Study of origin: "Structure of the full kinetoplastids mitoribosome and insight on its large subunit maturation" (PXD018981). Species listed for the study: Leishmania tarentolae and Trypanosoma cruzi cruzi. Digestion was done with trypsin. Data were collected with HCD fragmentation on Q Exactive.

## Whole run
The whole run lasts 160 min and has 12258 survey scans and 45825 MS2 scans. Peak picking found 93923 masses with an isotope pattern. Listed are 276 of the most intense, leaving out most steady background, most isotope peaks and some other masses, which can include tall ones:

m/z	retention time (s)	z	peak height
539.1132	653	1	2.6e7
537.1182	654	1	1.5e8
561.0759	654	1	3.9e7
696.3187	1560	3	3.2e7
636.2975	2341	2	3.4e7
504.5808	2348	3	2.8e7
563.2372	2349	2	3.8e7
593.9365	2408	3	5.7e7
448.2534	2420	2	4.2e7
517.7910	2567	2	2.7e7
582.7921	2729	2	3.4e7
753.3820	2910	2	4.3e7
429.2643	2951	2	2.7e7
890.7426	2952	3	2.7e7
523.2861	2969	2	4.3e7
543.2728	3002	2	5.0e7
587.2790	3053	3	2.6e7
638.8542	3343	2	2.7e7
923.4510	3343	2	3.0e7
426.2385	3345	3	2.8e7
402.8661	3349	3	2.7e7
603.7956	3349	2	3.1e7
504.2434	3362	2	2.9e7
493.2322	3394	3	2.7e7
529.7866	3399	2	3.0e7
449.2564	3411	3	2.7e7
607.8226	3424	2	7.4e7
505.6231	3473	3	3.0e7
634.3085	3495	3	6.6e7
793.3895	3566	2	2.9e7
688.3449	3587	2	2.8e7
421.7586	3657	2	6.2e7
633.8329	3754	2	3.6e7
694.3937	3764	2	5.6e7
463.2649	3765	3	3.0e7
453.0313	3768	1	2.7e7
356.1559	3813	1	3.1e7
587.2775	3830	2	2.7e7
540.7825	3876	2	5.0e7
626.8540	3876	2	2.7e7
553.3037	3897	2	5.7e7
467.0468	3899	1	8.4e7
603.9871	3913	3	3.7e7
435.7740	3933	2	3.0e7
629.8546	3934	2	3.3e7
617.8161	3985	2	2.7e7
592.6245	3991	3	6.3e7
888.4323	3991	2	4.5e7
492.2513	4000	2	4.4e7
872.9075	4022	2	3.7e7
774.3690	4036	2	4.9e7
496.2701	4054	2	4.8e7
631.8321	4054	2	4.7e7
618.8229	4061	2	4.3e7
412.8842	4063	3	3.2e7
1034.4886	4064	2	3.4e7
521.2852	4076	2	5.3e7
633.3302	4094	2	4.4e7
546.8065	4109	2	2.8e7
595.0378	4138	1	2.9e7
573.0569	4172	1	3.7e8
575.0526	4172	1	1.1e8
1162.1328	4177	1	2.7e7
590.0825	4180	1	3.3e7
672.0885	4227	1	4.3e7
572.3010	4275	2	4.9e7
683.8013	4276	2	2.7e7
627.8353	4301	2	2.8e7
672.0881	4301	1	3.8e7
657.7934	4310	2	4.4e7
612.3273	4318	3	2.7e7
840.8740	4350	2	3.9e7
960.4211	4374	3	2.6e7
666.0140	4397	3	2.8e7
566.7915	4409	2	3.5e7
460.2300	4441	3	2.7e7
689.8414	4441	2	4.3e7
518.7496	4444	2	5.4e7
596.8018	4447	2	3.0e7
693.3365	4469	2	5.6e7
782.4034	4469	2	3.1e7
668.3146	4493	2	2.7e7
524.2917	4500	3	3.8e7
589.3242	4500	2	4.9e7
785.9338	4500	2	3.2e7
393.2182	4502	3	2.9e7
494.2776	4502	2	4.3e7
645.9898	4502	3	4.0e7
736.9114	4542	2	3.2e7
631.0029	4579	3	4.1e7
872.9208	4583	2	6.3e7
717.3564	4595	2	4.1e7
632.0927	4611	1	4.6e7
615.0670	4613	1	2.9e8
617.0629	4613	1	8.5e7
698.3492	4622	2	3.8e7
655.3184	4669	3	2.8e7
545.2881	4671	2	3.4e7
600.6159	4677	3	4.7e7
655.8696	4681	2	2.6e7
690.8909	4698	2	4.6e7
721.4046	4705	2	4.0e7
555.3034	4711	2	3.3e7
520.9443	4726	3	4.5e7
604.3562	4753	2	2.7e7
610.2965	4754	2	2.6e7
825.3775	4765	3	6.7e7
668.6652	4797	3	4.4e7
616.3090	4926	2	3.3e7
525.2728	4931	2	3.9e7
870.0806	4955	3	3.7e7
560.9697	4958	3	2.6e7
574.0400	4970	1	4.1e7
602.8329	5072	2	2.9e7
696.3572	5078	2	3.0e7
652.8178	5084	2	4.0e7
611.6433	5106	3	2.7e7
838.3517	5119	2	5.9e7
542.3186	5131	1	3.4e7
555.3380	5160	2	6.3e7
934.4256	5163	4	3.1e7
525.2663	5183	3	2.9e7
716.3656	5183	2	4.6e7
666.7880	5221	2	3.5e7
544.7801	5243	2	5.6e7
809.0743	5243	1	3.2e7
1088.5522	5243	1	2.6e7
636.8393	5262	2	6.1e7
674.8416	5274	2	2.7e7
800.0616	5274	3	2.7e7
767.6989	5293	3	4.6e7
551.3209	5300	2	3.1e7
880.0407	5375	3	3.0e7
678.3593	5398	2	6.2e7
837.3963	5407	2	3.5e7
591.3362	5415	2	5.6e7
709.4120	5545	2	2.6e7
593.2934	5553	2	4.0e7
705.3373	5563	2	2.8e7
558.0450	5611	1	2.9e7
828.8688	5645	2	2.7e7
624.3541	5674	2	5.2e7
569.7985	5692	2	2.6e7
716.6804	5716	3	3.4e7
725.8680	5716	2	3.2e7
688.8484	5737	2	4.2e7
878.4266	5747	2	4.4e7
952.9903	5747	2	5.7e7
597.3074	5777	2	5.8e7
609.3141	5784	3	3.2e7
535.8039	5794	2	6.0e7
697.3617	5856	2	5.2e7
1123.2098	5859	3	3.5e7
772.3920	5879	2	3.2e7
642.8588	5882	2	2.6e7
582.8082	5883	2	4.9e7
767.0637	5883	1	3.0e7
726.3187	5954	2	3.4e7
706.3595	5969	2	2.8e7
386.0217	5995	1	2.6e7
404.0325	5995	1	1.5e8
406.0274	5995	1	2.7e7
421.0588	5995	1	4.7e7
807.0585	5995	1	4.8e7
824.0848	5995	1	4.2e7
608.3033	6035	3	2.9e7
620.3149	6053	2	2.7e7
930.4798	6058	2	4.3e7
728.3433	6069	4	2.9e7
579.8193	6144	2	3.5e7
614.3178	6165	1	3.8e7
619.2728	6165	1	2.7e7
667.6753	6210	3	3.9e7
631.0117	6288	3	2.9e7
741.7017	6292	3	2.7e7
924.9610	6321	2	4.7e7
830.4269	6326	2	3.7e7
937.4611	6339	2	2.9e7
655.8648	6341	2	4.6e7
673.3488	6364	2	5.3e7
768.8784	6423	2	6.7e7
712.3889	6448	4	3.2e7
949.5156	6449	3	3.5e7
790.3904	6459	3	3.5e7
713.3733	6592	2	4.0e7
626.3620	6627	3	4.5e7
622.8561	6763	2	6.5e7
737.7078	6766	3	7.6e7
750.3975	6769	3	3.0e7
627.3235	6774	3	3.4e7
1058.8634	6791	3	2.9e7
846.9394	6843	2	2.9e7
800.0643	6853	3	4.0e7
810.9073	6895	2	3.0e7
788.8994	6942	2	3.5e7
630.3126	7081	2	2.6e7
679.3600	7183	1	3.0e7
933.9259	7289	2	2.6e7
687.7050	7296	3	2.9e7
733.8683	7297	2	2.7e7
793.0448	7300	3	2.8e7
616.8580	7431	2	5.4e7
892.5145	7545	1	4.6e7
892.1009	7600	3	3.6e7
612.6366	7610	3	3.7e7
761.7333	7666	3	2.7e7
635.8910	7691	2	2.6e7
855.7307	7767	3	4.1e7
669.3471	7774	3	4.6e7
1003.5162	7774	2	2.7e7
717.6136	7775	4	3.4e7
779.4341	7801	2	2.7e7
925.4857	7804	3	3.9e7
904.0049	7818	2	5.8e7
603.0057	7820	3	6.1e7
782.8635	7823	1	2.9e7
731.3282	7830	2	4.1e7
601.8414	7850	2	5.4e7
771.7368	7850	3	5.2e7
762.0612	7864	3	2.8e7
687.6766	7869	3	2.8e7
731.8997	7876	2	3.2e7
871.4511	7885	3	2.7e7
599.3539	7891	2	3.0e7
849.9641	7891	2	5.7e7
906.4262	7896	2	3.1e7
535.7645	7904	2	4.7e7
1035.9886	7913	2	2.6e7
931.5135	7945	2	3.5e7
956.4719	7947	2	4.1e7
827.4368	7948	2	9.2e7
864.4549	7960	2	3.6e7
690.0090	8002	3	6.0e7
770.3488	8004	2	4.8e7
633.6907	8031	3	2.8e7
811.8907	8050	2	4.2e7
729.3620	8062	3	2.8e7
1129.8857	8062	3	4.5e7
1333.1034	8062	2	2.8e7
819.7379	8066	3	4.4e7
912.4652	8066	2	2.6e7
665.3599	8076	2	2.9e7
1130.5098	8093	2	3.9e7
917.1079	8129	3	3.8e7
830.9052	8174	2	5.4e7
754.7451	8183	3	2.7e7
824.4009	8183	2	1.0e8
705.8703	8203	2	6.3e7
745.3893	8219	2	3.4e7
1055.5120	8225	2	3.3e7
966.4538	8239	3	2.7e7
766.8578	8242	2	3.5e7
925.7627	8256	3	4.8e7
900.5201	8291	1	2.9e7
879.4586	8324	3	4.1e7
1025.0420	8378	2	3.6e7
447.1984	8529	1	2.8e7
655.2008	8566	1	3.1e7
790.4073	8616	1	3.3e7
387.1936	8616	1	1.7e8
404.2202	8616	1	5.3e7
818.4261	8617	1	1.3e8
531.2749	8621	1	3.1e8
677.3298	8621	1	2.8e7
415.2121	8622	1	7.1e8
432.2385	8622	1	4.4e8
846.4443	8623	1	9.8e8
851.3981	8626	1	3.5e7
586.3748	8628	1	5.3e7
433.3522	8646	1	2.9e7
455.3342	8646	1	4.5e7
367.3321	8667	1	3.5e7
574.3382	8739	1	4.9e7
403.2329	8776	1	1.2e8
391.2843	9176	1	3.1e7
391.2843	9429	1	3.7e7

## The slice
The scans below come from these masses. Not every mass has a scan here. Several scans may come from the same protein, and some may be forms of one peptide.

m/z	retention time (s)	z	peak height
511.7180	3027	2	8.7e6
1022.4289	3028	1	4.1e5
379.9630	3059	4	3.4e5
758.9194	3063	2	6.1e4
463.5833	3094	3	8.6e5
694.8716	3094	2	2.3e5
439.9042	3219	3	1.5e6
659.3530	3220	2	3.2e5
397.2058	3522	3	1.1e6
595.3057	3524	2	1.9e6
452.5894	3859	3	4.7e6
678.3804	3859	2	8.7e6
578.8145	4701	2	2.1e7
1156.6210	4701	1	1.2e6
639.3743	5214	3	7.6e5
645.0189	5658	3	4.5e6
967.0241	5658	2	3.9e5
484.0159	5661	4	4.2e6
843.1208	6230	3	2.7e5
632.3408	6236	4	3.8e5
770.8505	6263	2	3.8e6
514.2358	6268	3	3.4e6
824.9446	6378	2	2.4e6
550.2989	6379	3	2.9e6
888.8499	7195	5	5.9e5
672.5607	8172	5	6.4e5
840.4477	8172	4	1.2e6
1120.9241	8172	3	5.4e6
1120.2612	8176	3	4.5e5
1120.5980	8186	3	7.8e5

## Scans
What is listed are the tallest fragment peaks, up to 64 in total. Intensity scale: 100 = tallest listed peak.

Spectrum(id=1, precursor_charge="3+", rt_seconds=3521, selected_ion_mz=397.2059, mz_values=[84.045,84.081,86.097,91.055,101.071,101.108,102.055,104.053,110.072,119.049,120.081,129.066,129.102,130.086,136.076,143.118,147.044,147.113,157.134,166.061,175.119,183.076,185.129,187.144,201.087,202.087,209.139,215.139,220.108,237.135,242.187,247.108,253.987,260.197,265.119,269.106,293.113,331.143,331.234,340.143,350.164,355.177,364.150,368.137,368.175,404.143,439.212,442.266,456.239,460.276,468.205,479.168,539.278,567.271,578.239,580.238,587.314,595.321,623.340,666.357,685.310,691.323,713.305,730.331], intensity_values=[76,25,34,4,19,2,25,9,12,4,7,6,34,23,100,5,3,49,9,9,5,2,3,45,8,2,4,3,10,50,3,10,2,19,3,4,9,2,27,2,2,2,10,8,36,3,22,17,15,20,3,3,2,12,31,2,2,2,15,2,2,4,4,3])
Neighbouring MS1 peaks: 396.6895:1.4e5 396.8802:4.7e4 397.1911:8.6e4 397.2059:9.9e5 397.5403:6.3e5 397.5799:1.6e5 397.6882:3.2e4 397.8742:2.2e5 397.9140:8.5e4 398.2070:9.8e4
Candidates, best first:
  VHMAQYEALK 0.99
Identified fragments: [(84.045, "E-H2O immonium"), (84.081, "K-NH3 immonium"), (86.097, "L/I immonium"), (101.071, "Q immonium"), (101.108, "K immonium"), (102.055, "E immonium"), (104.053, "M immonium"), (110.072, "H immonium"), (129.102, "y1-H2O+"), (130.086, "y1-NH3+"), (136.076, "Y immonium"), (147.113, "y1+"), (157.134, "int AL-CO"), (183.076, "int EA-H2O"), (185.129, "int AL"), (201.087, "int EA"), (209.139, "a2+"), (220.108, "b4++"), (237.135, "b2+"), (242.187, "y2-H2O+"), (260.197, "y2+"), (265.119, "int YE-CO"), (269.106, "int HM"), (293.113, "int YE"), (331.143, "int MAQ"), (331.234, "y3+"), (340.143, "int HMA"), (350.164, "b3-H2O+"), (364.150, "int YEA"), (368.175, "b3+"), (439.212, "b4+"), (442.266, "y4-H2O+"), (460.276, "y4+"), (468.205, "int HMAQ"), (539.278, "a5+"), (567.271, "b5+"), (623.340, "y5+"), (713.305, "b6-NH3+"), (730.331, "b6+")]

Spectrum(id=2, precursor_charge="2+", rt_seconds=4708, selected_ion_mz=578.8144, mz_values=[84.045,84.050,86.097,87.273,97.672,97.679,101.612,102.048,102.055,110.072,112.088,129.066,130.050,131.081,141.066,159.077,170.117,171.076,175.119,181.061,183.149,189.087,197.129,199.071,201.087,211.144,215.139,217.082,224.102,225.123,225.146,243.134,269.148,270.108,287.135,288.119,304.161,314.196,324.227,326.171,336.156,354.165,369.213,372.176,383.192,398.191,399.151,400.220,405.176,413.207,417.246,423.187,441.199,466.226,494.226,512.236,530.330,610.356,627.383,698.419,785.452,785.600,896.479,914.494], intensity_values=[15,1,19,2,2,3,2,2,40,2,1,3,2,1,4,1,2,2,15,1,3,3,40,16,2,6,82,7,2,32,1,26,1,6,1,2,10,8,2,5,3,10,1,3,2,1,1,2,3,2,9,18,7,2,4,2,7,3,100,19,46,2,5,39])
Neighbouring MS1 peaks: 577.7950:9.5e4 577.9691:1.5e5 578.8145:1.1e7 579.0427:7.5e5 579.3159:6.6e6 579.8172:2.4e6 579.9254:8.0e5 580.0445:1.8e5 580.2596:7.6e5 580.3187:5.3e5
Candidates, best first:
  ELESAPLIER 0.99
Identified fragments: [(84.045, "E-H2O immonium"), (86.097, "L/I immonium"), (102.055, "a1+"), (112.088, "R-NH3 immonium"), (131.081, "int SA-CO"), (141.066, "int SA-H2O"), (159.077, "int SA"), (175.119, "y1+"), (183.149, "int PL-CO"), (189.087, "int ES-CO"), (199.071, "int ES-H2O"), (211.144, "int PL"), (215.139, "a2+"), (217.082, "int ES"), (225.123, "b2-H2O+"), (243.134, "b2+"), (270.108, "int ESA-H2O"), (287.135, "y2-NH3+"), (288.119, "int ESA"), (304.161, "y2+"), (314.196, "y5++"), (324.227, "int PLI"), (354.165, "b3-H2O+"), (369.213, "int SAPL"), (372.176, "b3+"), (400.220, "y3-NH3+"), (417.246, "y3+"), (441.199, "b4-H2O+"), (512.236, "b5-H2O+"), (530.330, "y4+"), (610.356, "y5-NH3+"), (627.383, "y5+"), (698.419, "y6+"), (785.452, "y7+"), (896.479, "y8-H2O+"), (914.494, "y8+")]

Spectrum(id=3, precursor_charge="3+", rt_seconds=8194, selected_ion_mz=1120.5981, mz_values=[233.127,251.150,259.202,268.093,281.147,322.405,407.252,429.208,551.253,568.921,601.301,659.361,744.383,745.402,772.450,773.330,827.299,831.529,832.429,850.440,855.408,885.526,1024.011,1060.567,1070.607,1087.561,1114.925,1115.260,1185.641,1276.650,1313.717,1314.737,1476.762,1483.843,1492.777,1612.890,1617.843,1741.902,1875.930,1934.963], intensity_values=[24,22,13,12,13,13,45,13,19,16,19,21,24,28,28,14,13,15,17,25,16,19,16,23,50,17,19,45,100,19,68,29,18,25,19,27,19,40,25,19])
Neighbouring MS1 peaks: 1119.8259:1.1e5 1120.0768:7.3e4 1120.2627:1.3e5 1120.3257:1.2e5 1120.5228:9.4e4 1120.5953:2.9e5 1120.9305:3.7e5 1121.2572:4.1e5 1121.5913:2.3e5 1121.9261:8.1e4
Candidates, best first:
  LHRPNMTPLTNTQLEEGLKDANLLNALWR via the M+1 peak 0.90
Identified fragments: [(251.150, "b2+"), (407.252, "b3+"), (429.208, "int KDAN"), (659.361, "y5+"), (744.383, "b13-NH3++"), (772.450, "y6+"), (832.429, "b7-H2O+"), (850.440, "b7+"), (885.526, "y7+"), (1060.567, "b9+"), (1070.607, "y9+"), (1087.561, "b19++"), (1185.641, "y10+"), (1313.717, "y11+"), (1476.762, "y26++"), (1483.843, "y13+"), (1612.890, "y14+"), (1617.843, "b14+"), (1741.902, "y15+"), (1875.930, "b16+")]

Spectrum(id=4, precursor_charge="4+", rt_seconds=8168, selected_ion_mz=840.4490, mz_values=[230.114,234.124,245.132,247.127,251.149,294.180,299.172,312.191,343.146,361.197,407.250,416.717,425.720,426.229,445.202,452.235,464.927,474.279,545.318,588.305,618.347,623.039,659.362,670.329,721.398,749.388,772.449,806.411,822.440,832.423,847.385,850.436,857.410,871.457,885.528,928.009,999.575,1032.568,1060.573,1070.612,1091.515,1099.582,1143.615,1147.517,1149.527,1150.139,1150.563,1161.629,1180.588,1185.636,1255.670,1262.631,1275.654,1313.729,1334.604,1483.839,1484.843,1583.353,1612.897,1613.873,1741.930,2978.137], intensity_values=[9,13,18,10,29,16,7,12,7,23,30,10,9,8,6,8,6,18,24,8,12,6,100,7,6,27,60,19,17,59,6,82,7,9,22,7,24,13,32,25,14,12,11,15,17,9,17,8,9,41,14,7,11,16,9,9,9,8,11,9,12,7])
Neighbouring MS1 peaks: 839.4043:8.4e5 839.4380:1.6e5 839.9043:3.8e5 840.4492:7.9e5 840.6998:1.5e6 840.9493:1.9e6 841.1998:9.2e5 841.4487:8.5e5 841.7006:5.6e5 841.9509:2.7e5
Candidates, best first:
  LHRPNMTPLTNTQLEEGLKDANLLNALWR 0.99
Identified fragments: [(230.114, "int TQ"), (251.149, "b2+"), (294.180, "int TPL-H2O"), (299.172, "int ANL"), (312.191, "int TPL"), (361.197, "y2+"), (407.250, "b3+"), (416.717, "b7-H2O++"), (425.720, "b7++"), (445.202, "int TNTQ"), (474.279, "y3+"), (545.318, "y4+"), (618.347, "b5+"), (659.362, "y5+"), (749.388, "b6+"), (772.449, "y6+"), (822.440, "a7+"), (832.423, "b7-H2O+"), (850.436, "b7+"), (871.457, "y15++"), (885.528, "y7+"), (928.009, "y16++"), (999.575, "y8+"), (1060.573, "b9+"), (1070.612, "y9+"), (1099.582, "y19++"), (1143.615, "b10-H2O+"), (1161.629, "b10+"), (1180.588, "b21++"), (1185.636, "y10+"), (1275.654, "b11+"), (1313.729, "y11+"), (1483.839, "y13+"), (1484.843, "y13+ isotope"), (1612.897, "y14+"), (1741.930, "y15+")]

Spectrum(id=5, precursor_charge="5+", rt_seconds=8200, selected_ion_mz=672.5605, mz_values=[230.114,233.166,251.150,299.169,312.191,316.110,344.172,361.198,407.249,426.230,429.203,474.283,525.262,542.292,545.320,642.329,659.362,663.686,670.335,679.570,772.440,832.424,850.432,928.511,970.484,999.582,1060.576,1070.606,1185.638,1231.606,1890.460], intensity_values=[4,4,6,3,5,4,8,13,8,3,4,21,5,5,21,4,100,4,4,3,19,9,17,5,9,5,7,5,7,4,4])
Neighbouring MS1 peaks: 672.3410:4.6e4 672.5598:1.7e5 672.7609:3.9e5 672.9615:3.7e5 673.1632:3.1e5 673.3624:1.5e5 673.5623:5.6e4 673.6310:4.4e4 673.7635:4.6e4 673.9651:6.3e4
The same neutral mass as scan 4, at another charge. Shared peaks include that scan's y2+, y3+, y4+, y5+, y6+, y8+, y9+ and y10+.
Candidates, best first:
  LHRPNMTPLTNTQLEEGLKDANLLNALWR 0.90
Identified fragments: [(230.114, "int TQ"), (251.150, "b2+"), (299.169, "int ANL"), (312.191, "int TPL"), (344.172, "y2-NH3+"), (361.198, "y2+"), (407.249, "b3+"), (474.283, "y3+"), (545.320, "y4+"), (642.329, "y5-NH3+"), (659.362, "y5+"), (772.440, "y6+"), (832.424, "b7-H2O+"), (850.432, "b7+"), (999.582, "y8+"), (1060.576, "b9+"), (1070.606, "y9+"), (1185.638, "y10+")]

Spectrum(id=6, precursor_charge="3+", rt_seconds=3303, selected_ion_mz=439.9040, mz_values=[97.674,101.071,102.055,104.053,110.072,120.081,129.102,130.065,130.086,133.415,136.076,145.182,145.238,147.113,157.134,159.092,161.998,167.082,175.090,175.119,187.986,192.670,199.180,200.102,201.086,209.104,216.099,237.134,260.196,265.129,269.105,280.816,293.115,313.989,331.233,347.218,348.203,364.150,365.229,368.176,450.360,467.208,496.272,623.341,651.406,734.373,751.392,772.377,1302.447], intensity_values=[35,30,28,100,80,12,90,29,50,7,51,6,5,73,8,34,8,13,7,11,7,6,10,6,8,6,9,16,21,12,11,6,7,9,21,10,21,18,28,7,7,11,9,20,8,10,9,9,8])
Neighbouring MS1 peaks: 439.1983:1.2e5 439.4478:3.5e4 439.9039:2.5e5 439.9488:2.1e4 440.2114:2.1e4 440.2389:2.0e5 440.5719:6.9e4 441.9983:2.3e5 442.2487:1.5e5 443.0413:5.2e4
Relative to scan 1, this peptide measures about 128.09 Da heavier. Recurring here: that scan's y1+, y2+, y3+ and y5+. Shifted by that mass: that scan's b2+ to 365.229 (b3+ here), b3+ to 496.272 (b4+ here).
Candidates, best first:
  KVHMAQYEALK 0.99
Identified fragments: [(101.071, "Q immonium"), (102.055, "E immonium"), (104.053, "M immonium"), (110.072, "H immonium"), (129.102, "y1-H2O+"), (130.086, "y1-NH3+"), (136.076, "Y immonium"), (147.113, "y1+"), (200.102, "int AQ"), (201.086, "int EA"), (237.134, "int VH"), (260.196, "y2+"), (269.105, "int HM"), (293.115, "int YE"), (331.233, "y3+"), (347.218, "b3-H2O+"), (348.203, "b3-NH3+"), (364.150, "int YEA"), (365.229, "b3+"), (368.176, "int VHM"), (496.272, "b4+"), (623.341, "y5+"), (734.373, "y6-NH3+"), (751.392, "y6+")]

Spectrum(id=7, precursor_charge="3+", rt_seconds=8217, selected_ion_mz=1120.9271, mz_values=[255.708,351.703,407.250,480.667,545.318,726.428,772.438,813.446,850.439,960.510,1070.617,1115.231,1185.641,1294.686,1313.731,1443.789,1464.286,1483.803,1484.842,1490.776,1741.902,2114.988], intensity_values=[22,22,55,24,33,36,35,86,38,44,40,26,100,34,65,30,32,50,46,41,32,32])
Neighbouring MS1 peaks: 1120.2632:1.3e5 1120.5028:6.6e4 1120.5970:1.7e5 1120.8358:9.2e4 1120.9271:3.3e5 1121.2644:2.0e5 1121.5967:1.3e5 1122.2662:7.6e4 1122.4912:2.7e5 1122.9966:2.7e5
Candidates, best first:
  LHRPNMTPLTNTQLEEGLKDANLLNALWR via the M+2 peak 0.50
  LHRPNMTPLTN[Deamidated]TQLEEGLKDANLLNALWR via the M+1 peak 0.25
  LHRPNMTPLTNTQ[Deamidated]LEEGLKDANLLNALWR via the M+1 peak 0.05
The extra dalton could be deamidation or an isotope peak.
Identified fragments under the best match: [(407.250, "b3+"), (545.318, "y4+"), (772.438, "y6+"), (850.439, "b7+"), (1070.617, "y9+"), (1185.641, "y10+"), (1313.731, "y11+"), (1490.776, "b27-H2O++"), (1741.902, "y15+")]

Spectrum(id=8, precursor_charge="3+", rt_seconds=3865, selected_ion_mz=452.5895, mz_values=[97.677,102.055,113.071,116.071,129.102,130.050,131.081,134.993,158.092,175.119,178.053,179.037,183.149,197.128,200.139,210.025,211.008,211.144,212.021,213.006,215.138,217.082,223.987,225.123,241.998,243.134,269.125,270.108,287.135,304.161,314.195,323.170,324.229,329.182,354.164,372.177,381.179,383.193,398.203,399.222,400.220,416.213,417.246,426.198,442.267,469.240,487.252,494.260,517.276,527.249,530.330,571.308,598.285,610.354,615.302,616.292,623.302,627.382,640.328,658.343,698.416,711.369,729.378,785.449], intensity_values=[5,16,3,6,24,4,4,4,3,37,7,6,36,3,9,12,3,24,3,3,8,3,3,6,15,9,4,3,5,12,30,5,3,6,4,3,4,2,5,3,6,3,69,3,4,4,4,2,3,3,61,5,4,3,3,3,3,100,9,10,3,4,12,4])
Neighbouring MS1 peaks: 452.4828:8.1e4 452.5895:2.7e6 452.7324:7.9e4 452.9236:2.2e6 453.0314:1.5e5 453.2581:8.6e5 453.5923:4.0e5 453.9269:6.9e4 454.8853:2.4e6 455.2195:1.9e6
Compared with scan 2, the neutral mass is about 199.13 Da heavier. The peaks in common include scan 2's y1+, y2+, y3+, y4+, y5+, y5++, y6+ and y7+. Shifted by that mass: that scan's b2+ to 442.267 (b4+ here), b3+ to 571.308 (b5+ here).
Candidates, best first:
  AKELESAPLIER 0.98
Identified fragments: [(102.055, "E immonium"), (158.092, "y1-NH3+"), (175.119, "y1+"), (183.149, "int PL-CO"), (200.139, "b2+"), (211.144, "int PL"), (215.138, "int EL-CO"), (217.082, "int ES"), (225.123, "int EL-H2O"), (243.134, "int EL"), (287.135, "y2-NH3+"), (304.161, "y2+"), (314.195, "y5++"), (324.229, "int PLI"), (329.182, "b3+"), (354.164, "int ELE-H2O"), (372.177, "int ELE"), (400.220, "y3-NH3+"), (417.246, "y3+"), (442.267, "b4+"), (530.330, "y4+"), (571.308, "b5+"), (610.354, "y5-NH3+"), (627.382, "y5+"), (640.328, "b6-H2O+"), (658.343, "b6+"), (698.416, "y6+"), (711.369, "b7-H2O+"), (729.378, "b7+"), (785.449, "y7+")]

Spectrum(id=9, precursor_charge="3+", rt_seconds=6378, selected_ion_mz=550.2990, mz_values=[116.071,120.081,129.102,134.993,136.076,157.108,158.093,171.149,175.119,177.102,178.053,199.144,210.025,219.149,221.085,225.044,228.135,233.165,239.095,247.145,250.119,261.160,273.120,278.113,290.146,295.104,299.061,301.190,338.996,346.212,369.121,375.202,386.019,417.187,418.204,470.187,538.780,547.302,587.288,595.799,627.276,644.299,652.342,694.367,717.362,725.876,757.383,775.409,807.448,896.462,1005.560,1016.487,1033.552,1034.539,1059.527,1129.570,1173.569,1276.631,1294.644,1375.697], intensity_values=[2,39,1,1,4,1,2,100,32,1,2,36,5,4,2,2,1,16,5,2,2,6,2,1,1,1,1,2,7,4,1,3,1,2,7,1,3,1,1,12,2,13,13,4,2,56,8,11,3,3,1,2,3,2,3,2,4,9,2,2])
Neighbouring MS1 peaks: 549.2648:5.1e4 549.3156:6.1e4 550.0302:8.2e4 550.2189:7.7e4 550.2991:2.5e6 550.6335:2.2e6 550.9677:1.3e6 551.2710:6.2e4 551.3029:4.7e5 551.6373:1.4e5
Candidates, best first:
  VVFLNYRLPEQDR 0.99
Identified fragments: [(120.081, "F immonium"), (136.076, "Y immonium"), (157.108, "y1-H2O+"), (158.093, "y1-NH3+"), (171.149, "a2+"), (175.119, "y1+"), (199.144, "b2+"), (219.149, "int VF-CO"), (228.135, "int LN"), (233.165, "int FL-CO"), (247.145, "int VF"), (250.119, "int NY-CO"), (261.160, "int FL"), (273.120, "y2-NH3+"), (278.113, "int NY"), (290.146, "y2+"), (346.212, "b3+"), (375.202, "int FLN"), (418.204, "y3+"), (470.187, "int PEQD"), (538.780, "y8++"), (547.302, "int LNYR"), (587.288, "y9-NH3++"), (595.799, "y9++"), (627.276, "y5-NH3+"), (644.299, "y5+"), (652.342, "y10++"), (717.362, "y11-NH3++"), (725.876, "y11++"), (757.383, "y6+"), (775.409, "y12++"), (896.462, "y7-NH3+"), (1059.527, "y8-NH3+"), (1173.569, "y9-NH3+")]

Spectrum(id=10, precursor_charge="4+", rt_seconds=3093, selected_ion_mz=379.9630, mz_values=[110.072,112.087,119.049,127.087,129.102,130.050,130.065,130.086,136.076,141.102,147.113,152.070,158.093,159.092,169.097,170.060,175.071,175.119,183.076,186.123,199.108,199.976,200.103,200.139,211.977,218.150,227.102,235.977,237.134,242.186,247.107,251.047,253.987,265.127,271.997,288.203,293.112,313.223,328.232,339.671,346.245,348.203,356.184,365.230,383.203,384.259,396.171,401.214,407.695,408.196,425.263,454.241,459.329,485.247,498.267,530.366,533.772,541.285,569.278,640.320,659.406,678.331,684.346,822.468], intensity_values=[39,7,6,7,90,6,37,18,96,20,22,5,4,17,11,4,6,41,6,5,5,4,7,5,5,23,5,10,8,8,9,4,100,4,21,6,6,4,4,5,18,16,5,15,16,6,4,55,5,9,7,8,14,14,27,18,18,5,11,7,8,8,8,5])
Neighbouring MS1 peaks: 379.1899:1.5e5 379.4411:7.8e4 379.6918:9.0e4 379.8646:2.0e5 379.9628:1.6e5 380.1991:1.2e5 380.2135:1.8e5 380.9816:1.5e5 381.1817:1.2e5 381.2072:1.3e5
Compared with scan 6, this peptide measures about 199.13 Da heavier. Recurring here: that scan's b3+ and y1+. Shifted by that mass: scan 6's y2+ to 459.329 (y4+ here), y3+ to 530.366 (y5+ here), y5+ to 822.468 (y7+ here).
Candidates, best first:
  KVHMAQYEALKAK 0.99
Identified fragments: [(110.072, "H immonium"), (129.102, "y1-H2O+"), (130.086, "y1-NH3+"), (136.076, "Y immonium"), (147.113, "y1+"), (200.139, "y2-H2O+"), (218.150, "y2+"), (313.223, "int ALK"), (328.232, "y3-H2O+"), (339.671, "b6-NH3++"), (346.245, "y3+"), (348.203, "b3-NH3+"), (365.230, "b3+"), (384.259, "int ALKA"), (459.329, "y4+"), (530.366, "y5+"), (659.406, "y6+"), (678.331, "b6-NH3+"), (822.468, "y7+")]

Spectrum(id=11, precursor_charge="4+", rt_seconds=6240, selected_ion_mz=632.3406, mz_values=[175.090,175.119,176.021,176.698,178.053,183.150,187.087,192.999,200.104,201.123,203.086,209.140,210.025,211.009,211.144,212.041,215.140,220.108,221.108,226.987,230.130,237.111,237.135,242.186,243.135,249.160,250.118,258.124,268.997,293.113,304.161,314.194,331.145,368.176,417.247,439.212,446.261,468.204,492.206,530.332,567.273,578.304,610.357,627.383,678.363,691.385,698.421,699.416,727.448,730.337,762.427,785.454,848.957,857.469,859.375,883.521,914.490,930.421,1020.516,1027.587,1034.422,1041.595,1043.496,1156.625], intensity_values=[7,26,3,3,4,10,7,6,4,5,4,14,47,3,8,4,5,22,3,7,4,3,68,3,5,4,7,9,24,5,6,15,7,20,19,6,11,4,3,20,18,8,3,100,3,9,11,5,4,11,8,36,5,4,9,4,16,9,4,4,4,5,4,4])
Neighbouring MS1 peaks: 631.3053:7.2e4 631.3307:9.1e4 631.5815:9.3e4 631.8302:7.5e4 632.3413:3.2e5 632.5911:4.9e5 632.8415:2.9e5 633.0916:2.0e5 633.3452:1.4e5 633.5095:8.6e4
Relative to scan 8, the neutral mass is about 1170.59 Da heavier. Recurring here: that scan's y1+, y2+, y3+, y4+, y5+, y5++, y6+ and y7+.
Candidates, best first:
  VHMAQYEALKAKELESAPLIER 0.99
Identified fragments: [(175.090, "int MA-CO"), (175.119, "y1+"), (183.150, "int PL-CO"), (200.104, "int AQ"), (203.086, "int MA"), (209.140, "a2+"), (211.144, "int PL"), (215.140, "int EL-CO"), (220.108, "b4++"), (237.135, "b2+"), (242.186, "int LK"), (243.135, "int EL"), (293.113, "int YE"), (304.161, "y2+"), (314.194, "y5++"), (331.145, "int MAQ"), (368.176, "b3+"), (417.247, "y3+"), (439.212, "b4+"), (468.204, "int HMAQ"), (530.332, "y4+"), (567.273, "b5+"), (610.357, "y5-NH3+"), (627.383, "y5+"), (698.421, "y6+"), (730.337, "b6+"), (785.454, "y7+"), (859.375, "b7+"), (914.490, "y8+"), (930.421, "b8+"), (1027.587, "y9+"), (1043.496, "b9+"), (1156.625, "y10+")]

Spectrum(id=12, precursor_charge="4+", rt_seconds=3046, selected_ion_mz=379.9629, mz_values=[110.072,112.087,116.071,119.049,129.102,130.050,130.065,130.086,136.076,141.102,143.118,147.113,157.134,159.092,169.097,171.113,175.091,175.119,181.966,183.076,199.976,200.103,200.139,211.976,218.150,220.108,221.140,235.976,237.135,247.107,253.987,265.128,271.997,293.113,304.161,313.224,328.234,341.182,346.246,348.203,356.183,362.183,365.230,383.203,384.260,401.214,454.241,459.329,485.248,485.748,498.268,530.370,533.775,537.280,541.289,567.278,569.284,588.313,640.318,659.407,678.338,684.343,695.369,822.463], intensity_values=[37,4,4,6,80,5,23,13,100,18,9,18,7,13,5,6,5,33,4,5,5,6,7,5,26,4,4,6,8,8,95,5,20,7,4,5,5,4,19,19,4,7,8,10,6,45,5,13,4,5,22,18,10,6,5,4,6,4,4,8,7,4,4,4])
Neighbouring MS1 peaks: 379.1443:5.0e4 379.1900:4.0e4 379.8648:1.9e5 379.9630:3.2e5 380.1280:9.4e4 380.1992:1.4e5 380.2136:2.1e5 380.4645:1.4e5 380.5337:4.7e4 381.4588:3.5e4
Same precursor as scan 10. Shared peaks include that scan's b3+, y1+, y2+, y3+, y4+, y5+, y6+ and y7+.
Candidates, best first:
  KVHMAQYEALKAK 0.99
Identified fragments: [(110.072, "H immonium"), (129.102, "y1-H2O+"), (130.086, "y1-NH3+"), (136.076, "Y immonium"), (147.113, "y1+"), (200.139, "y2-H2O+"), (218.150, "y2+"), (313.224, "int ALK"), (328.234, "y3-H2O+"), (346.246, "y3+"), (348.203, "b3-NH3+"), (365.230, "b3+"), (384.260, "int ALKA"), (459.329, "y4+"), (530.370, "y5+"), (659.407, "y6+"), (678.338, "b6-NH3+"), (695.369, "b6+"), (822.463, "y7+")]

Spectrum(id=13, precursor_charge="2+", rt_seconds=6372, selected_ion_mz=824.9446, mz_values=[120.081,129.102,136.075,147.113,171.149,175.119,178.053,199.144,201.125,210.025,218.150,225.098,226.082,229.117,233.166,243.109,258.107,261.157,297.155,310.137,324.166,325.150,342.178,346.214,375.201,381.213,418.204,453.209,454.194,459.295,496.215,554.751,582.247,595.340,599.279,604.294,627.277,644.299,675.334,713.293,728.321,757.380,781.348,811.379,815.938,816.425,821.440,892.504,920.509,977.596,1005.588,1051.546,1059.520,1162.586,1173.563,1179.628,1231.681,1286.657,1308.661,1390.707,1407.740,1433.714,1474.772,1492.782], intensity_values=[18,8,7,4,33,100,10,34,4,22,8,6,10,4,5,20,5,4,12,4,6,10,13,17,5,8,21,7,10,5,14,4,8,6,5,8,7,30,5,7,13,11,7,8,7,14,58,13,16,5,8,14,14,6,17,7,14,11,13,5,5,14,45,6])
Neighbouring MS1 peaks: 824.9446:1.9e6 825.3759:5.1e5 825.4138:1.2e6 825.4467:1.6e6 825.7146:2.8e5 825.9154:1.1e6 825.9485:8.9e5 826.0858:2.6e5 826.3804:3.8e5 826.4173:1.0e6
Same neutral mass as scan 9, in a different charge state and at about the same time. Shared peaks include that scan's b2+, b3+, y1+, y3+, y5+ and y6+.
Candidates, best first:
  VVFLNYRLPEQDR 0.99
Identified fragments: [(120.081, "F immonium"), (136.075, "Y immonium"), (171.149, "a2+"), (175.119, "y1+"), (199.144, "b2+"), (233.166, "int FL-CO"), (258.107, "int EQ"), (261.157, "int FL"), (346.214, "b3+"), (375.201, "int FLN"), (418.204, "y3+"), (459.295, "b4+"), (627.277, "y5-NH3+"), (644.299, "y5+"), (757.380, "y6+"), (815.938, "p-H2O++"), (816.425, "p-NH3++"), (892.504, "b7+"), (977.596, "a8+"), (1005.588, "b8+"), (1059.520, "y8-NH3+"), (1173.563, "y9-NH3+"), (1231.681, "b10+"), (1286.657, "y10-NH3+"), (1433.714, "y11-NH3+"), (1474.772, "b12+")]

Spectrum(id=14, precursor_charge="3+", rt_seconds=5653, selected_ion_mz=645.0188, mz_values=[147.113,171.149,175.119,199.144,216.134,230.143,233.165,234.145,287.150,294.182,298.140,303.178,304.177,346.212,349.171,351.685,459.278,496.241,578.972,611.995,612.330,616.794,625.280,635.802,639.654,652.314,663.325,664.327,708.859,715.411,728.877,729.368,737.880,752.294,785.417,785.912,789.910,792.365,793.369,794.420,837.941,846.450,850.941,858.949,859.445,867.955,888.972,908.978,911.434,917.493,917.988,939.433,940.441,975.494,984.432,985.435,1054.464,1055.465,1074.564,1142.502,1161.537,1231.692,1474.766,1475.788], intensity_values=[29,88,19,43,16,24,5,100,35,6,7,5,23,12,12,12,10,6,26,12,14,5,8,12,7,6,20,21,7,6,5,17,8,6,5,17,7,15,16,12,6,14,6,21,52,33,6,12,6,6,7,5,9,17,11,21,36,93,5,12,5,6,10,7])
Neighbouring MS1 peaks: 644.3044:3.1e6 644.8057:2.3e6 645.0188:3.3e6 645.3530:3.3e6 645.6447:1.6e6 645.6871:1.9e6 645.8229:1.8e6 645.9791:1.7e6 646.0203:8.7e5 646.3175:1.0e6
Compared with scan 9, the neutral mass is about 284.16 Da heavier. The peaks in common include scan 9's b2+, b3+ and y1+. Moved by the same mass, divided by the ion's charge: that scan's y10++ to 794.420 (y12++ here), y11++ to 867.955 (y13++ here), y12++ to 917.493 (y14++ here).
Candidates, best first:
  VVFLNYRLPEQDRQR 0.99
Identified fragments: [(171.149, "a2+"), (175.119, "y1+"), (199.144, "b2+"), (230.143, "y3++"), (303.178, "y2+"), (346.212, "b3+"), (351.685, "y5++"), (459.278, "y3+"), (578.972, "y13+++"), (611.995, "y14+++"), (612.330, "y14+++ isotope"), (728.877, "b12-H2O++"), (729.368, "b12-NH3++"), (785.417, "y12-H2O++"), (785.912, "y12-NH3++"), (794.420, "y12++"), (858.949, "y13-H2O++"), (859.445, "y13-NH3++"), (867.955, "y13++"), (908.978, "y14-NH3++"), (911.434, "y7-NH3+"), (917.493, "y14++"), (917.988, "y14++ isotope"), (1231.692, "b10+"), (1474.766, "b12+")]
Likely also present: FRPFDEFDSK (2+), giving y1+ 147.113, y2+ 234.145, b2+ 304.177, y3+ 349.171, y4+ 496.241, y5+ 625.280, b5+ 663.325, b6+ 792.365, b7+ 939.433, y8+ 984.432, b8+ 1054.464

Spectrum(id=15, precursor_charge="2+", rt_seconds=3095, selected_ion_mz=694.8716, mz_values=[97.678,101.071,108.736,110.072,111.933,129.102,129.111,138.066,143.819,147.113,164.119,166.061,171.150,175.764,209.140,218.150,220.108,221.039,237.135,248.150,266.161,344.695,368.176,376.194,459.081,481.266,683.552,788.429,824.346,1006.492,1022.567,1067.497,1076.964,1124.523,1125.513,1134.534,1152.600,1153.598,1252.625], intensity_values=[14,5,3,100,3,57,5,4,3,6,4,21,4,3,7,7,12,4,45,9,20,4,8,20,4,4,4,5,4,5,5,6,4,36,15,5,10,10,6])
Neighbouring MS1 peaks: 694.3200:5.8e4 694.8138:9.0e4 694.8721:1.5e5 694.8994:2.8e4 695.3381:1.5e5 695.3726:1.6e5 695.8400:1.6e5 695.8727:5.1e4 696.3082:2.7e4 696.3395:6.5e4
Relative to scan 12, the neutral mass is about 128.09 Da lighter. The peaks in common include that scan's y1+ and y2+. Shifted by that mass: that scan's b3+ to 237.135 (b2+ here).
Candidates, best first:
  VHMAQYEALKAK 0.90
Identified fragments: [(101.071, "Q immonium"), (110.072, "H immonium"), (129.102, "y1-H2O+"), (147.113, "y1+"), (209.140, "a2+"), (218.150, "y2+"), (237.135, "b2+"), (368.176, "b3+"), (1152.600, "y10+"), (1153.598, "y10+ isotope")]

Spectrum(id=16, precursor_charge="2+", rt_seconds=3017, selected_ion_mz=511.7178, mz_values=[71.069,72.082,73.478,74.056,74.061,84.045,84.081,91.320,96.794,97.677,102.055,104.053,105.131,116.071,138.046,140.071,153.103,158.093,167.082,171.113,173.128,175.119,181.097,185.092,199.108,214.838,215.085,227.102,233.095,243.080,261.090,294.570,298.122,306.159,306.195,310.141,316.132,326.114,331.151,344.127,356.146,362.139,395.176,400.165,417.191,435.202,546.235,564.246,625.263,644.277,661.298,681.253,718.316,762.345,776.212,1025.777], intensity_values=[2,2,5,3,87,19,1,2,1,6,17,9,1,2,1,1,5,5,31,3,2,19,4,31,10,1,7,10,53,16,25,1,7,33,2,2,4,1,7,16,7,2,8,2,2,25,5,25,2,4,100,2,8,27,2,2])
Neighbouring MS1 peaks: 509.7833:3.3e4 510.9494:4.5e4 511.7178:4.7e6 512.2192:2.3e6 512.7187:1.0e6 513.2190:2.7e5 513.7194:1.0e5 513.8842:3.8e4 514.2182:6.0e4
Candidates, best first:
  EMTPEEMR 0.99
Identified fragments: [(74.061, "T immonium"), (84.045, "E-H2O immonium"), (102.055, "a1+"), (104.053, "M immonium"), (158.093, "y1-NH3+"), (171.113, "int TP-CO"), (175.119, "y1+"), (181.097, "int TP-H2O"), (199.108, "int TP"), (227.102, "int PE"), (233.095, "a2+"), (243.080, "b2-H2O+"), (261.090, "b2+"), (306.159, "y2+"), (331.151, "y5++"), (344.127, "b3-H2O+"), (356.146, "int PEE"), (362.139, "b3+"), (417.191, "y3-H2O+"), (435.202, "y3+"), (546.235, "y4-H2O+"), (564.246, "y4+"), (644.277, "y5-NH3+"), (661.298, "y5+"), (762.345, "y6+")]

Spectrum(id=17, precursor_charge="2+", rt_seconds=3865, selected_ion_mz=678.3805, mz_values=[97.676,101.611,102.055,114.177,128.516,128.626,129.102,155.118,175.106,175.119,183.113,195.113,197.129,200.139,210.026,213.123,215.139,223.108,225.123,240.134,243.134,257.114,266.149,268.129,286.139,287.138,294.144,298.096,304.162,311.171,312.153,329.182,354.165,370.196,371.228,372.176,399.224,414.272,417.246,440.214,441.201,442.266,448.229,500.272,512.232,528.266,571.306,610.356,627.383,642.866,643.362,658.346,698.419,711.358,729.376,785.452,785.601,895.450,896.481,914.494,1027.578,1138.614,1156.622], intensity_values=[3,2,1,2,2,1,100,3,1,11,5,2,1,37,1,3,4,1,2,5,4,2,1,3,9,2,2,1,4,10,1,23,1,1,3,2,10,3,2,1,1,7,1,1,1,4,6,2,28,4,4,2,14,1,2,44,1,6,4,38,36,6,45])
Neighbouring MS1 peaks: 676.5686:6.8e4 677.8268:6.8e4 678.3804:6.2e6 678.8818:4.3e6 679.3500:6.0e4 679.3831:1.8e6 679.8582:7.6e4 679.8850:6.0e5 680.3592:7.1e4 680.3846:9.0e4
The same neutral mass as scan 8, at another charge and at about the same time. Recurring here: that scan's b6+, b7+, y1+, y2+, y3+, y5+, y6+ and y7+.
Candidates, best first:
  AKELESAPLIER 0.99
Identified fragments: [(102.055, "E immonium"), (175.119, "y1+"), (183.113, "b2-NH3+"), (200.139, "b2+"), (215.139, "int EL-CO"), (225.123, "int EL-H2O"), (243.134, "int EL"), (287.138, "y2-NH3+"), (304.162, "y2+"), (311.171, "b3-H2O+"), (312.153, "b3-NH3+"), (329.182, "b3+"), (354.165, "int ELE-H2O"), (371.228, "int KEL"), (372.176, "int ELE"), (414.272, "a4+"), (417.246, "y3+"), (442.266, "b4+"), (500.272, "int KELE"), (571.306, "b5+"), (610.356, "y5-NH3+"), (627.383, "y5+"), (642.866, "y11++"), (643.362, "y11++ isotope"), (658.346, "b6+"), (698.419, "y6+"), (729.376, "b7+"), (785.452, "y7+"), (896.481, "y8-H2O+"), (914.494, "y8+"), (1027.578, "y9+"), (1138.614, "y10-H2O+"), (1156.622, "y10+")]

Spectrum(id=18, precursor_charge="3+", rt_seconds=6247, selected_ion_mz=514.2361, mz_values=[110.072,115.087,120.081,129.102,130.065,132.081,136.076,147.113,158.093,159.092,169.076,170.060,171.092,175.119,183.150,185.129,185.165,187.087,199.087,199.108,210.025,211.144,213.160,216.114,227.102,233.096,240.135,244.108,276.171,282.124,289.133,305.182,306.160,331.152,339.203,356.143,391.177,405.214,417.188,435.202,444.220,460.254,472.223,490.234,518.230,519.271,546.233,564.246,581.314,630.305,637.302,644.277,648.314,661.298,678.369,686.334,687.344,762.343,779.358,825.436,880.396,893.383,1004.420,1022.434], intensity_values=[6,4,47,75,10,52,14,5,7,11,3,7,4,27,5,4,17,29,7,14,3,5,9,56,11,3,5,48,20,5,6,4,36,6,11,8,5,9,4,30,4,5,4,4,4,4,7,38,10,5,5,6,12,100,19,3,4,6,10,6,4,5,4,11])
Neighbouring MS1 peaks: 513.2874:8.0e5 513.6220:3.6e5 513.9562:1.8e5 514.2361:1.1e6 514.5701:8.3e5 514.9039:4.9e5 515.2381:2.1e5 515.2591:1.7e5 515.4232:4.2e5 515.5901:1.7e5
Compared with scan 16, the neutral mass is about 518.27 Da heavier. The peaks in common include scan 16's y1+, y2+, y3+, y4+, y5+, y5++ and y6+. Shifted by that mass: that scan's b2+ to 779.358 (b6+ here), b3+ to 880.396 (b7+ here).
Candidates, best first:
  GWFKEMTPEEMR 0.99
Identified fragments: [(120.081, "F immonium"), (158.093, "y1-NH3+"), (159.092, "W immonium"), (175.119, "y1+"), (199.108, "int TP"), (216.114, "a2+"), (227.102, "int PE"), (233.096, "int MT"), (244.108, "b2+"), (276.171, "int FK"), (289.133, "y2-NH3+"), (306.160, "y2+"), (331.152, "y5++"), (356.143, "int PEE"), (391.177, "b3+"), (405.214, "int FKE"), (417.188, "y3-H2O+"), (435.202, "y3+"), (490.234, "int KEMT"), (519.271, "b4+"), (546.233, "y4-H2O+"), (564.246, "y4+"), (630.305, "b5-H2O+"), (644.277, "y5-NH3+"), (648.314, "b5+"), (661.298, "y5+"), (762.343, "y6+"), (779.358, "b6+"), (880.396, "b7+"), (893.383, "y7+"), (1004.420, "y8-H2O+"), (1022.434, "y8+")]

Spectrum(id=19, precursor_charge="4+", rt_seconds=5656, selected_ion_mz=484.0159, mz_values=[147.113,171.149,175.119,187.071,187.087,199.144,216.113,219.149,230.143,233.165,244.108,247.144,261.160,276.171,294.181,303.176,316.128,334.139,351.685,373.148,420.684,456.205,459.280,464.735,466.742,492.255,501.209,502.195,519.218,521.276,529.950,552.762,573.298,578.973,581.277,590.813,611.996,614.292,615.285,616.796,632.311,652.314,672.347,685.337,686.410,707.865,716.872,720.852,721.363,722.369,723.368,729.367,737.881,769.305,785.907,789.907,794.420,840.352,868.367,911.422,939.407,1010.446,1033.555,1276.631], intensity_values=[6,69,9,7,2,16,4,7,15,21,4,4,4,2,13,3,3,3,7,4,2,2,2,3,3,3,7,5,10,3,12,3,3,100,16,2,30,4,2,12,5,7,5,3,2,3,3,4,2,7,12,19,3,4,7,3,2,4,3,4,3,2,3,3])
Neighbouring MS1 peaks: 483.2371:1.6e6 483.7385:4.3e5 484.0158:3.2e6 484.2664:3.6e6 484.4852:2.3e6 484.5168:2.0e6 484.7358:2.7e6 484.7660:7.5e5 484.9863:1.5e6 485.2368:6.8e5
The same neutral mass as scan 14, in a different charge state and at about the same time. Recurring here: scan 14's y1+, y2+, y3+, y3++, y5++, y12++, y13+++ and y14+++.
Candidates, best first:
  VVFLNYRLPEQDRQR 0.99
Identified fragments: [(171.149, "a2+"), (175.119, "y1+"), (199.144, "b2+"), (219.149, "int VF-CO"), (230.143, "y3++"), (233.165, "int FL-CO"), (247.144, "int VF"), (261.160, "int FL"), (303.176, "y2+"), (351.685, "y5++"), (459.280, "y3+"), (464.735, "y7++"), (492.255, "y11+++"), (521.276, "y8++"), (529.950, "y12+++"), (578.973, "y13+++"), (590.813, "y9-NH3++"), (611.996, "y14+++"), (672.347, "y10-NH3++"), (685.337, "y5-NH3+"), (785.907, "y12-NH3++"), (794.420, "y12++")]

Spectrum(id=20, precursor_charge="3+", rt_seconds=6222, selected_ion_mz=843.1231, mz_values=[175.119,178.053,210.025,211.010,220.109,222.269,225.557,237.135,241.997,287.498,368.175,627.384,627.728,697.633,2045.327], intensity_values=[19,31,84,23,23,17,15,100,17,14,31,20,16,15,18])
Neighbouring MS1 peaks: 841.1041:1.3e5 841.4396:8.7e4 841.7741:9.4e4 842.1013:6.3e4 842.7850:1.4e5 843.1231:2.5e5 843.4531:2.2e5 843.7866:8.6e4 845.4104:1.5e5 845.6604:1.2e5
Candidates, best first:
  VHMAQYEALKAKELESAPLIER via the M+1 peak 0.60
Identified fragments: [(175.119, "y1+"), (220.109, "b4++"), (237.135, "b2+"), (368.175, "b3+"), (627.384, "y5+")]

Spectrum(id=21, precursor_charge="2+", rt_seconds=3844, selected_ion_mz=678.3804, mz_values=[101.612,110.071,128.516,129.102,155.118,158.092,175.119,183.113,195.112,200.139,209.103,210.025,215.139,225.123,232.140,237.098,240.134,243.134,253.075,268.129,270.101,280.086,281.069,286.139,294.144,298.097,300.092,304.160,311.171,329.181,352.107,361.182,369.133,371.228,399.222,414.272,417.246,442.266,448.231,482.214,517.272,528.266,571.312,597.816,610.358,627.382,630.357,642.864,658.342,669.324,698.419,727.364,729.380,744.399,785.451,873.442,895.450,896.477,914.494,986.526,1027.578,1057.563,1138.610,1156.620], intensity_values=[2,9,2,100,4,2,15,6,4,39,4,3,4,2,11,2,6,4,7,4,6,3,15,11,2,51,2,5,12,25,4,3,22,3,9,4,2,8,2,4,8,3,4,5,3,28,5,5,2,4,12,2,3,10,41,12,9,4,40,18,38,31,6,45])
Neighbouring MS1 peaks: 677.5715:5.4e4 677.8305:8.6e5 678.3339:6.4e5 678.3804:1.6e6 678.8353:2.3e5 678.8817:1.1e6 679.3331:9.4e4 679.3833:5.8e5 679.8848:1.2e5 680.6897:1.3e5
The same precursor as scan 17 and at about the same time. Shared peaks include scan 17's y3+, y5+, y6+, y7+, y8+, y9+, y10+ and y11++.
Candidates, best first:
  AKELESAPLIER 0.99
Identified fragments: [(158.092, "y1-NH3+"), (175.119, "y1+"), (183.113, "b2-NH3+"), (200.139, "b2+"), (215.139, "int EL-CO"), (225.123, "int EL-H2O"), (243.134, "int EL"), (304.160, "y2+"), (311.171, "b3-H2O+"), (329.181, "b3+"), (371.228, "int KEL"), (414.272, "a4+"), (417.246, "y3+"), (442.266, "b4+"), (571.312, "b5+"), (610.358, "y5-NH3+"), (627.382, "y5+"), (642.864, "y11++"), (658.342, "b6+"), (698.419, "y6+"), (729.380, "b7+"), (785.451, "y7+"), (896.477, "y8-H2O+"), (914.494, "y8+"), (1027.578, "y9+"), (1138.610, "y10-H2O+"), (1156.620, "y10+")]
Likely also present: C[Carbamidomethyl]HALENLGVEGR (2+), giving y2+ 232.140, b2+ 298.097, y3+ 361.182, b3+ 369.133, y5+ 517.272, y6+ 630.357, y7+ 744.399, y8+ 873.442, y9+ 986.526, y10+ 1057.563

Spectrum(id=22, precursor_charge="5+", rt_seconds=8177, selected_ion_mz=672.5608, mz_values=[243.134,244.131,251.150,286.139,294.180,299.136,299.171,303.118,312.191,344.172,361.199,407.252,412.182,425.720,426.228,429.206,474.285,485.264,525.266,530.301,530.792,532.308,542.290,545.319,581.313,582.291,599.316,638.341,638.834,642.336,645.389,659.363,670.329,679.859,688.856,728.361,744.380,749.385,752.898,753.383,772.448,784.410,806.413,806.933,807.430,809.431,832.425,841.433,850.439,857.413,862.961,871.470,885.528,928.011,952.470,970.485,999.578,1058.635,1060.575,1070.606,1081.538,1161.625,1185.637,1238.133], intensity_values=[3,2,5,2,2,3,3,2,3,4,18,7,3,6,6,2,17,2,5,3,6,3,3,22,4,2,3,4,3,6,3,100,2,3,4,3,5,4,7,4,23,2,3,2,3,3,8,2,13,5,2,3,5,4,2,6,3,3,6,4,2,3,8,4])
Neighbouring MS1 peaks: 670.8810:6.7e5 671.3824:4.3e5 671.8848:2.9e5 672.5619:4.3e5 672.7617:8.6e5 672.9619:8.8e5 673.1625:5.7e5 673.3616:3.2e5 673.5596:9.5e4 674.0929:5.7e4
The same neutral mass as scan 4, in a different charge state and at about the same time. Shared peaks include that scan's y5+, y6+, y7+, y8+, y9+, y10+, y15++ and y16++.
Candidates, best first:
  LHRPNMTPLTNTQLEEGLKDANLLNALWR 0.99
Identified fragments: [(243.134, "int LE"), (244.131, "int KD"), (251.150, "b2+"), (294.180, "int TPL-H2O"), (299.171, "int ANL"), (312.191, "int TPL"), (344.172, "y2-NH3+"), (361.199, "y2+"), (407.252, "b3+"), (425.720, "b7++"), (474.285, "y3+"), (530.792, "b9++"), (545.319, "y4+"), (581.313, "b10++"), (638.341, "b11++"), (642.336, "y5-NH3+"), (659.363, "y5+"), (679.859, "b12-H2O++"), (688.856, "b12++"), (744.380, "b13-NH3++"), (749.385, "b6+"), (752.898, "b13++"), (772.448, "y6+"), (806.933, "y14++"), (807.430, "y14++ isotope"), (809.431, "b14++"), (832.425, "b7-H2O+"), (850.439, "b7+"), (862.961, "y15-NH3++"), (871.470, "y15++"), (885.528, "y7+"), (928.011, "y16++"), (999.578, "y8+"), (1060.575, "b9+"), (1070.606, "y9+"), (1161.625, "b10+"), (1185.637, "y10+")]

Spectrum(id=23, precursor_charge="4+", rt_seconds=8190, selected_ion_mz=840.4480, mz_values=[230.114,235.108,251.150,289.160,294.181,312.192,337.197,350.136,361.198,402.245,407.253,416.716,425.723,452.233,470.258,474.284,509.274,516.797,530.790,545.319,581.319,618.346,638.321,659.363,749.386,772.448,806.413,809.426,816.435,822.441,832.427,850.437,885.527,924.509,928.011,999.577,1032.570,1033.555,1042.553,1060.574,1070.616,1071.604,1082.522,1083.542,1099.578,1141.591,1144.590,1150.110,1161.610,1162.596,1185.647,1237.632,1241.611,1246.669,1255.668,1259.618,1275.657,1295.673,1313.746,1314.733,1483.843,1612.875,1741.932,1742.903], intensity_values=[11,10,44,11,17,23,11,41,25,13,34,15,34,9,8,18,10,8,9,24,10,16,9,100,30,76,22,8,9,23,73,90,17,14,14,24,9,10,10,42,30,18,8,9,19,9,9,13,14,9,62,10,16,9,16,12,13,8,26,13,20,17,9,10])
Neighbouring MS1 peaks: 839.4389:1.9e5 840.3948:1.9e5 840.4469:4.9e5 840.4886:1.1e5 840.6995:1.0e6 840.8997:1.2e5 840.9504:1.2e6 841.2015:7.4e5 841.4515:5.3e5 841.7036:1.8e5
The same neutral mass as scan 5, at another charge and at about the same time. Shared peaks include that scan's y2+, y3+, y4+, y5+, y6+, y8+, y9+ and y10+.
Candidates, best first:
  LHRPNMTPLTNTQLEEGLKDANLLNALWR 0.99
Identified fragments: [(230.114, "int TQ"), (251.150, "b2+"), (294.181, "int TPL-H2O"), (312.192, "int TPL"), (361.198, "y2+"), (407.253, "b3+"), (416.716, "b7-H2O++"), (425.723, "b7++"), (474.284, "y3+"), (530.790, "b9++"), (545.319, "y4+"), (581.319, "b10++"), (618.346, "b5+"), (659.363, "y5+"), (749.386, "b6+"), (772.448, "y6+"), (809.426, "b14++"), (822.441, "a7+"), (832.427, "b7-H2O+"), (850.437, "b7+"), (885.527, "y7+"), (928.011, "y16++"), (999.577, "y8+"), (1033.555, "y18-H2O++"), (1042.553, "y18++"), (1060.574, "b9+"), (1070.616, "y9+"), (1099.578, "y19++"), (1141.591, "y20-NH3++"), (1144.590, "b10-NH3+"), (1150.110, "y20++"), (1161.610, "b10+"), (1185.647, "y10+"), (1237.632, "b22++"), (1246.669, "y22-NH3++"), (1275.657, "b11+"), (1313.746, "y11+"), (1483.843, "y13+"), (1612.875, "y14+"), (1741.932, "y15+")]

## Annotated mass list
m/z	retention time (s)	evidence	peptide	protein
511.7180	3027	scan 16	EMTPEEMR	Ribosomal protein L11, putative (A0A640KJI4)
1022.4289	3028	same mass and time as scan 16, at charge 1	EMTPEEMR	Ribosomal protein L11, putative (A0A640KJI4)
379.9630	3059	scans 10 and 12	KVHMAQYEALKAK	Ribosomal protein L11, putative (A0A640KJI4)
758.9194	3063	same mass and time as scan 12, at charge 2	KVHMAQYEALKAK	Ribosomal protein L11, putative (A0A640KJI4)
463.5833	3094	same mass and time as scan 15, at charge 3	VHMAQYEALKAK	Ribosomal protein L11, putative (A0A640KJI4)
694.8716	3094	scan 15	VHMAQYEALKAK	Ribosomal protein L11, putative (A0A640KJI4)
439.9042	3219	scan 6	KVHMAQYEALK	Ribosomal protein L11, putative (A0A640KJI4)
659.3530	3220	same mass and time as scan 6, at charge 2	KVHMAQYEALK	Ribosomal protein L11, putative (A0A640KJI4)
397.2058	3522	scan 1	VHMAQYEALK	Ribosomal protein L11, putative (A0A640KJI4)
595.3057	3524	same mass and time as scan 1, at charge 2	VHMAQYEALK	Ribosomal protein L11, putative (A0A640KJI4)
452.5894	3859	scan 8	AKELESAPLIER	Ribosomal protein L11, putative (A0A640KJI4)
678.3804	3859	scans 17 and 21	AKELESAPLIER	Ribosomal protein L11, putative (A0A640KJI4)
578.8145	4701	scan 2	ELESAPLIER	Ribosomal protein L11, putative (A0A640KJI4)
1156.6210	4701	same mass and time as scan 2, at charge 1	ELESAPLIER	Ribosomal protein L11, putative (A0A640KJI4)
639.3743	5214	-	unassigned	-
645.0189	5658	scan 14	VVFLNYRLPEQDRQR	Ribosomal protein L11, putative (A0A640KJI4)
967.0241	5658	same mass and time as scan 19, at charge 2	VVFLNYRLPEQDRQR	Ribosomal protein L11, putative (A0A640KJI4)
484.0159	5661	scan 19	VVFLNYRLPEQDRQR	Ribosomal protein L11, putative (A0A640KJI4)
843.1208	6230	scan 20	VHMAQYEALKAKELESAPLIER via the M+1 peak (uncertain)	Ribosomal protein L11, putative (A0A640KJI4), if the peptide is right
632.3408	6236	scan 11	VHMAQYEALKAKELESAPLIER	Ribosomal protein L11, putative (A0A640KJI4)
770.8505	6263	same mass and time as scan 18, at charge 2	GWFKEMTPEEMR	Ribosomal protein L11, putative (A0A640KJI4)
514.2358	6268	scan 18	GWFKEMTPEEMR	Ribosomal protein L11, putative (A0A640KJI4)
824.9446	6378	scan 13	VVFLNYRLPEQDR	Ribosomal protein L11, putative (A0A640KJI4)
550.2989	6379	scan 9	VVFLNYRLPEQDR	Ribosomal protein L11, putative (A0A640KJI4)
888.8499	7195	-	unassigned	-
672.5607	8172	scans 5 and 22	LHRPNMTPLTNTQLEEGLKDANLLNALWR	Ribosomal protein L11, putative (A0A640KJI4)
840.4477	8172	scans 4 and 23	LHRPNMTPLTNTQLEEGLKDANLLNALWR	Ribosomal protein L11, putative (A0A640KJI4)
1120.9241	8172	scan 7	LHRPNMTPLTNTQLEEGLKDANLLNALWR via the M+2 peak (uncertain)	Ribosomal protein L11, putative (A0A640KJI4)
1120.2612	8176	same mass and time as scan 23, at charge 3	LHRPNMTPLTNTQLEEGLKDANLLNALWR	Ribosomal protein L11, putative (A0A640KJI4)
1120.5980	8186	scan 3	LHRPNMTPLTNTQLEEGLKDANLLNALWR via the M+1 peak	Ribosomal protein L11, putative (A0A640KJI4)

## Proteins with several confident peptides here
- Scans 1, 2, 3, 4, 5, 6, 7, 8, 9, 10, 11, 12, 13, 14, 15, 16, 17, 18, 19, 21, 22 and 23: 12 peptides of Ribosomal protein L11, putative (LtaPh_2722900, A0A640KJI4). These scans cover residues 219-270 and 296-322 of its 345 residues. Scan 20 may belong here too.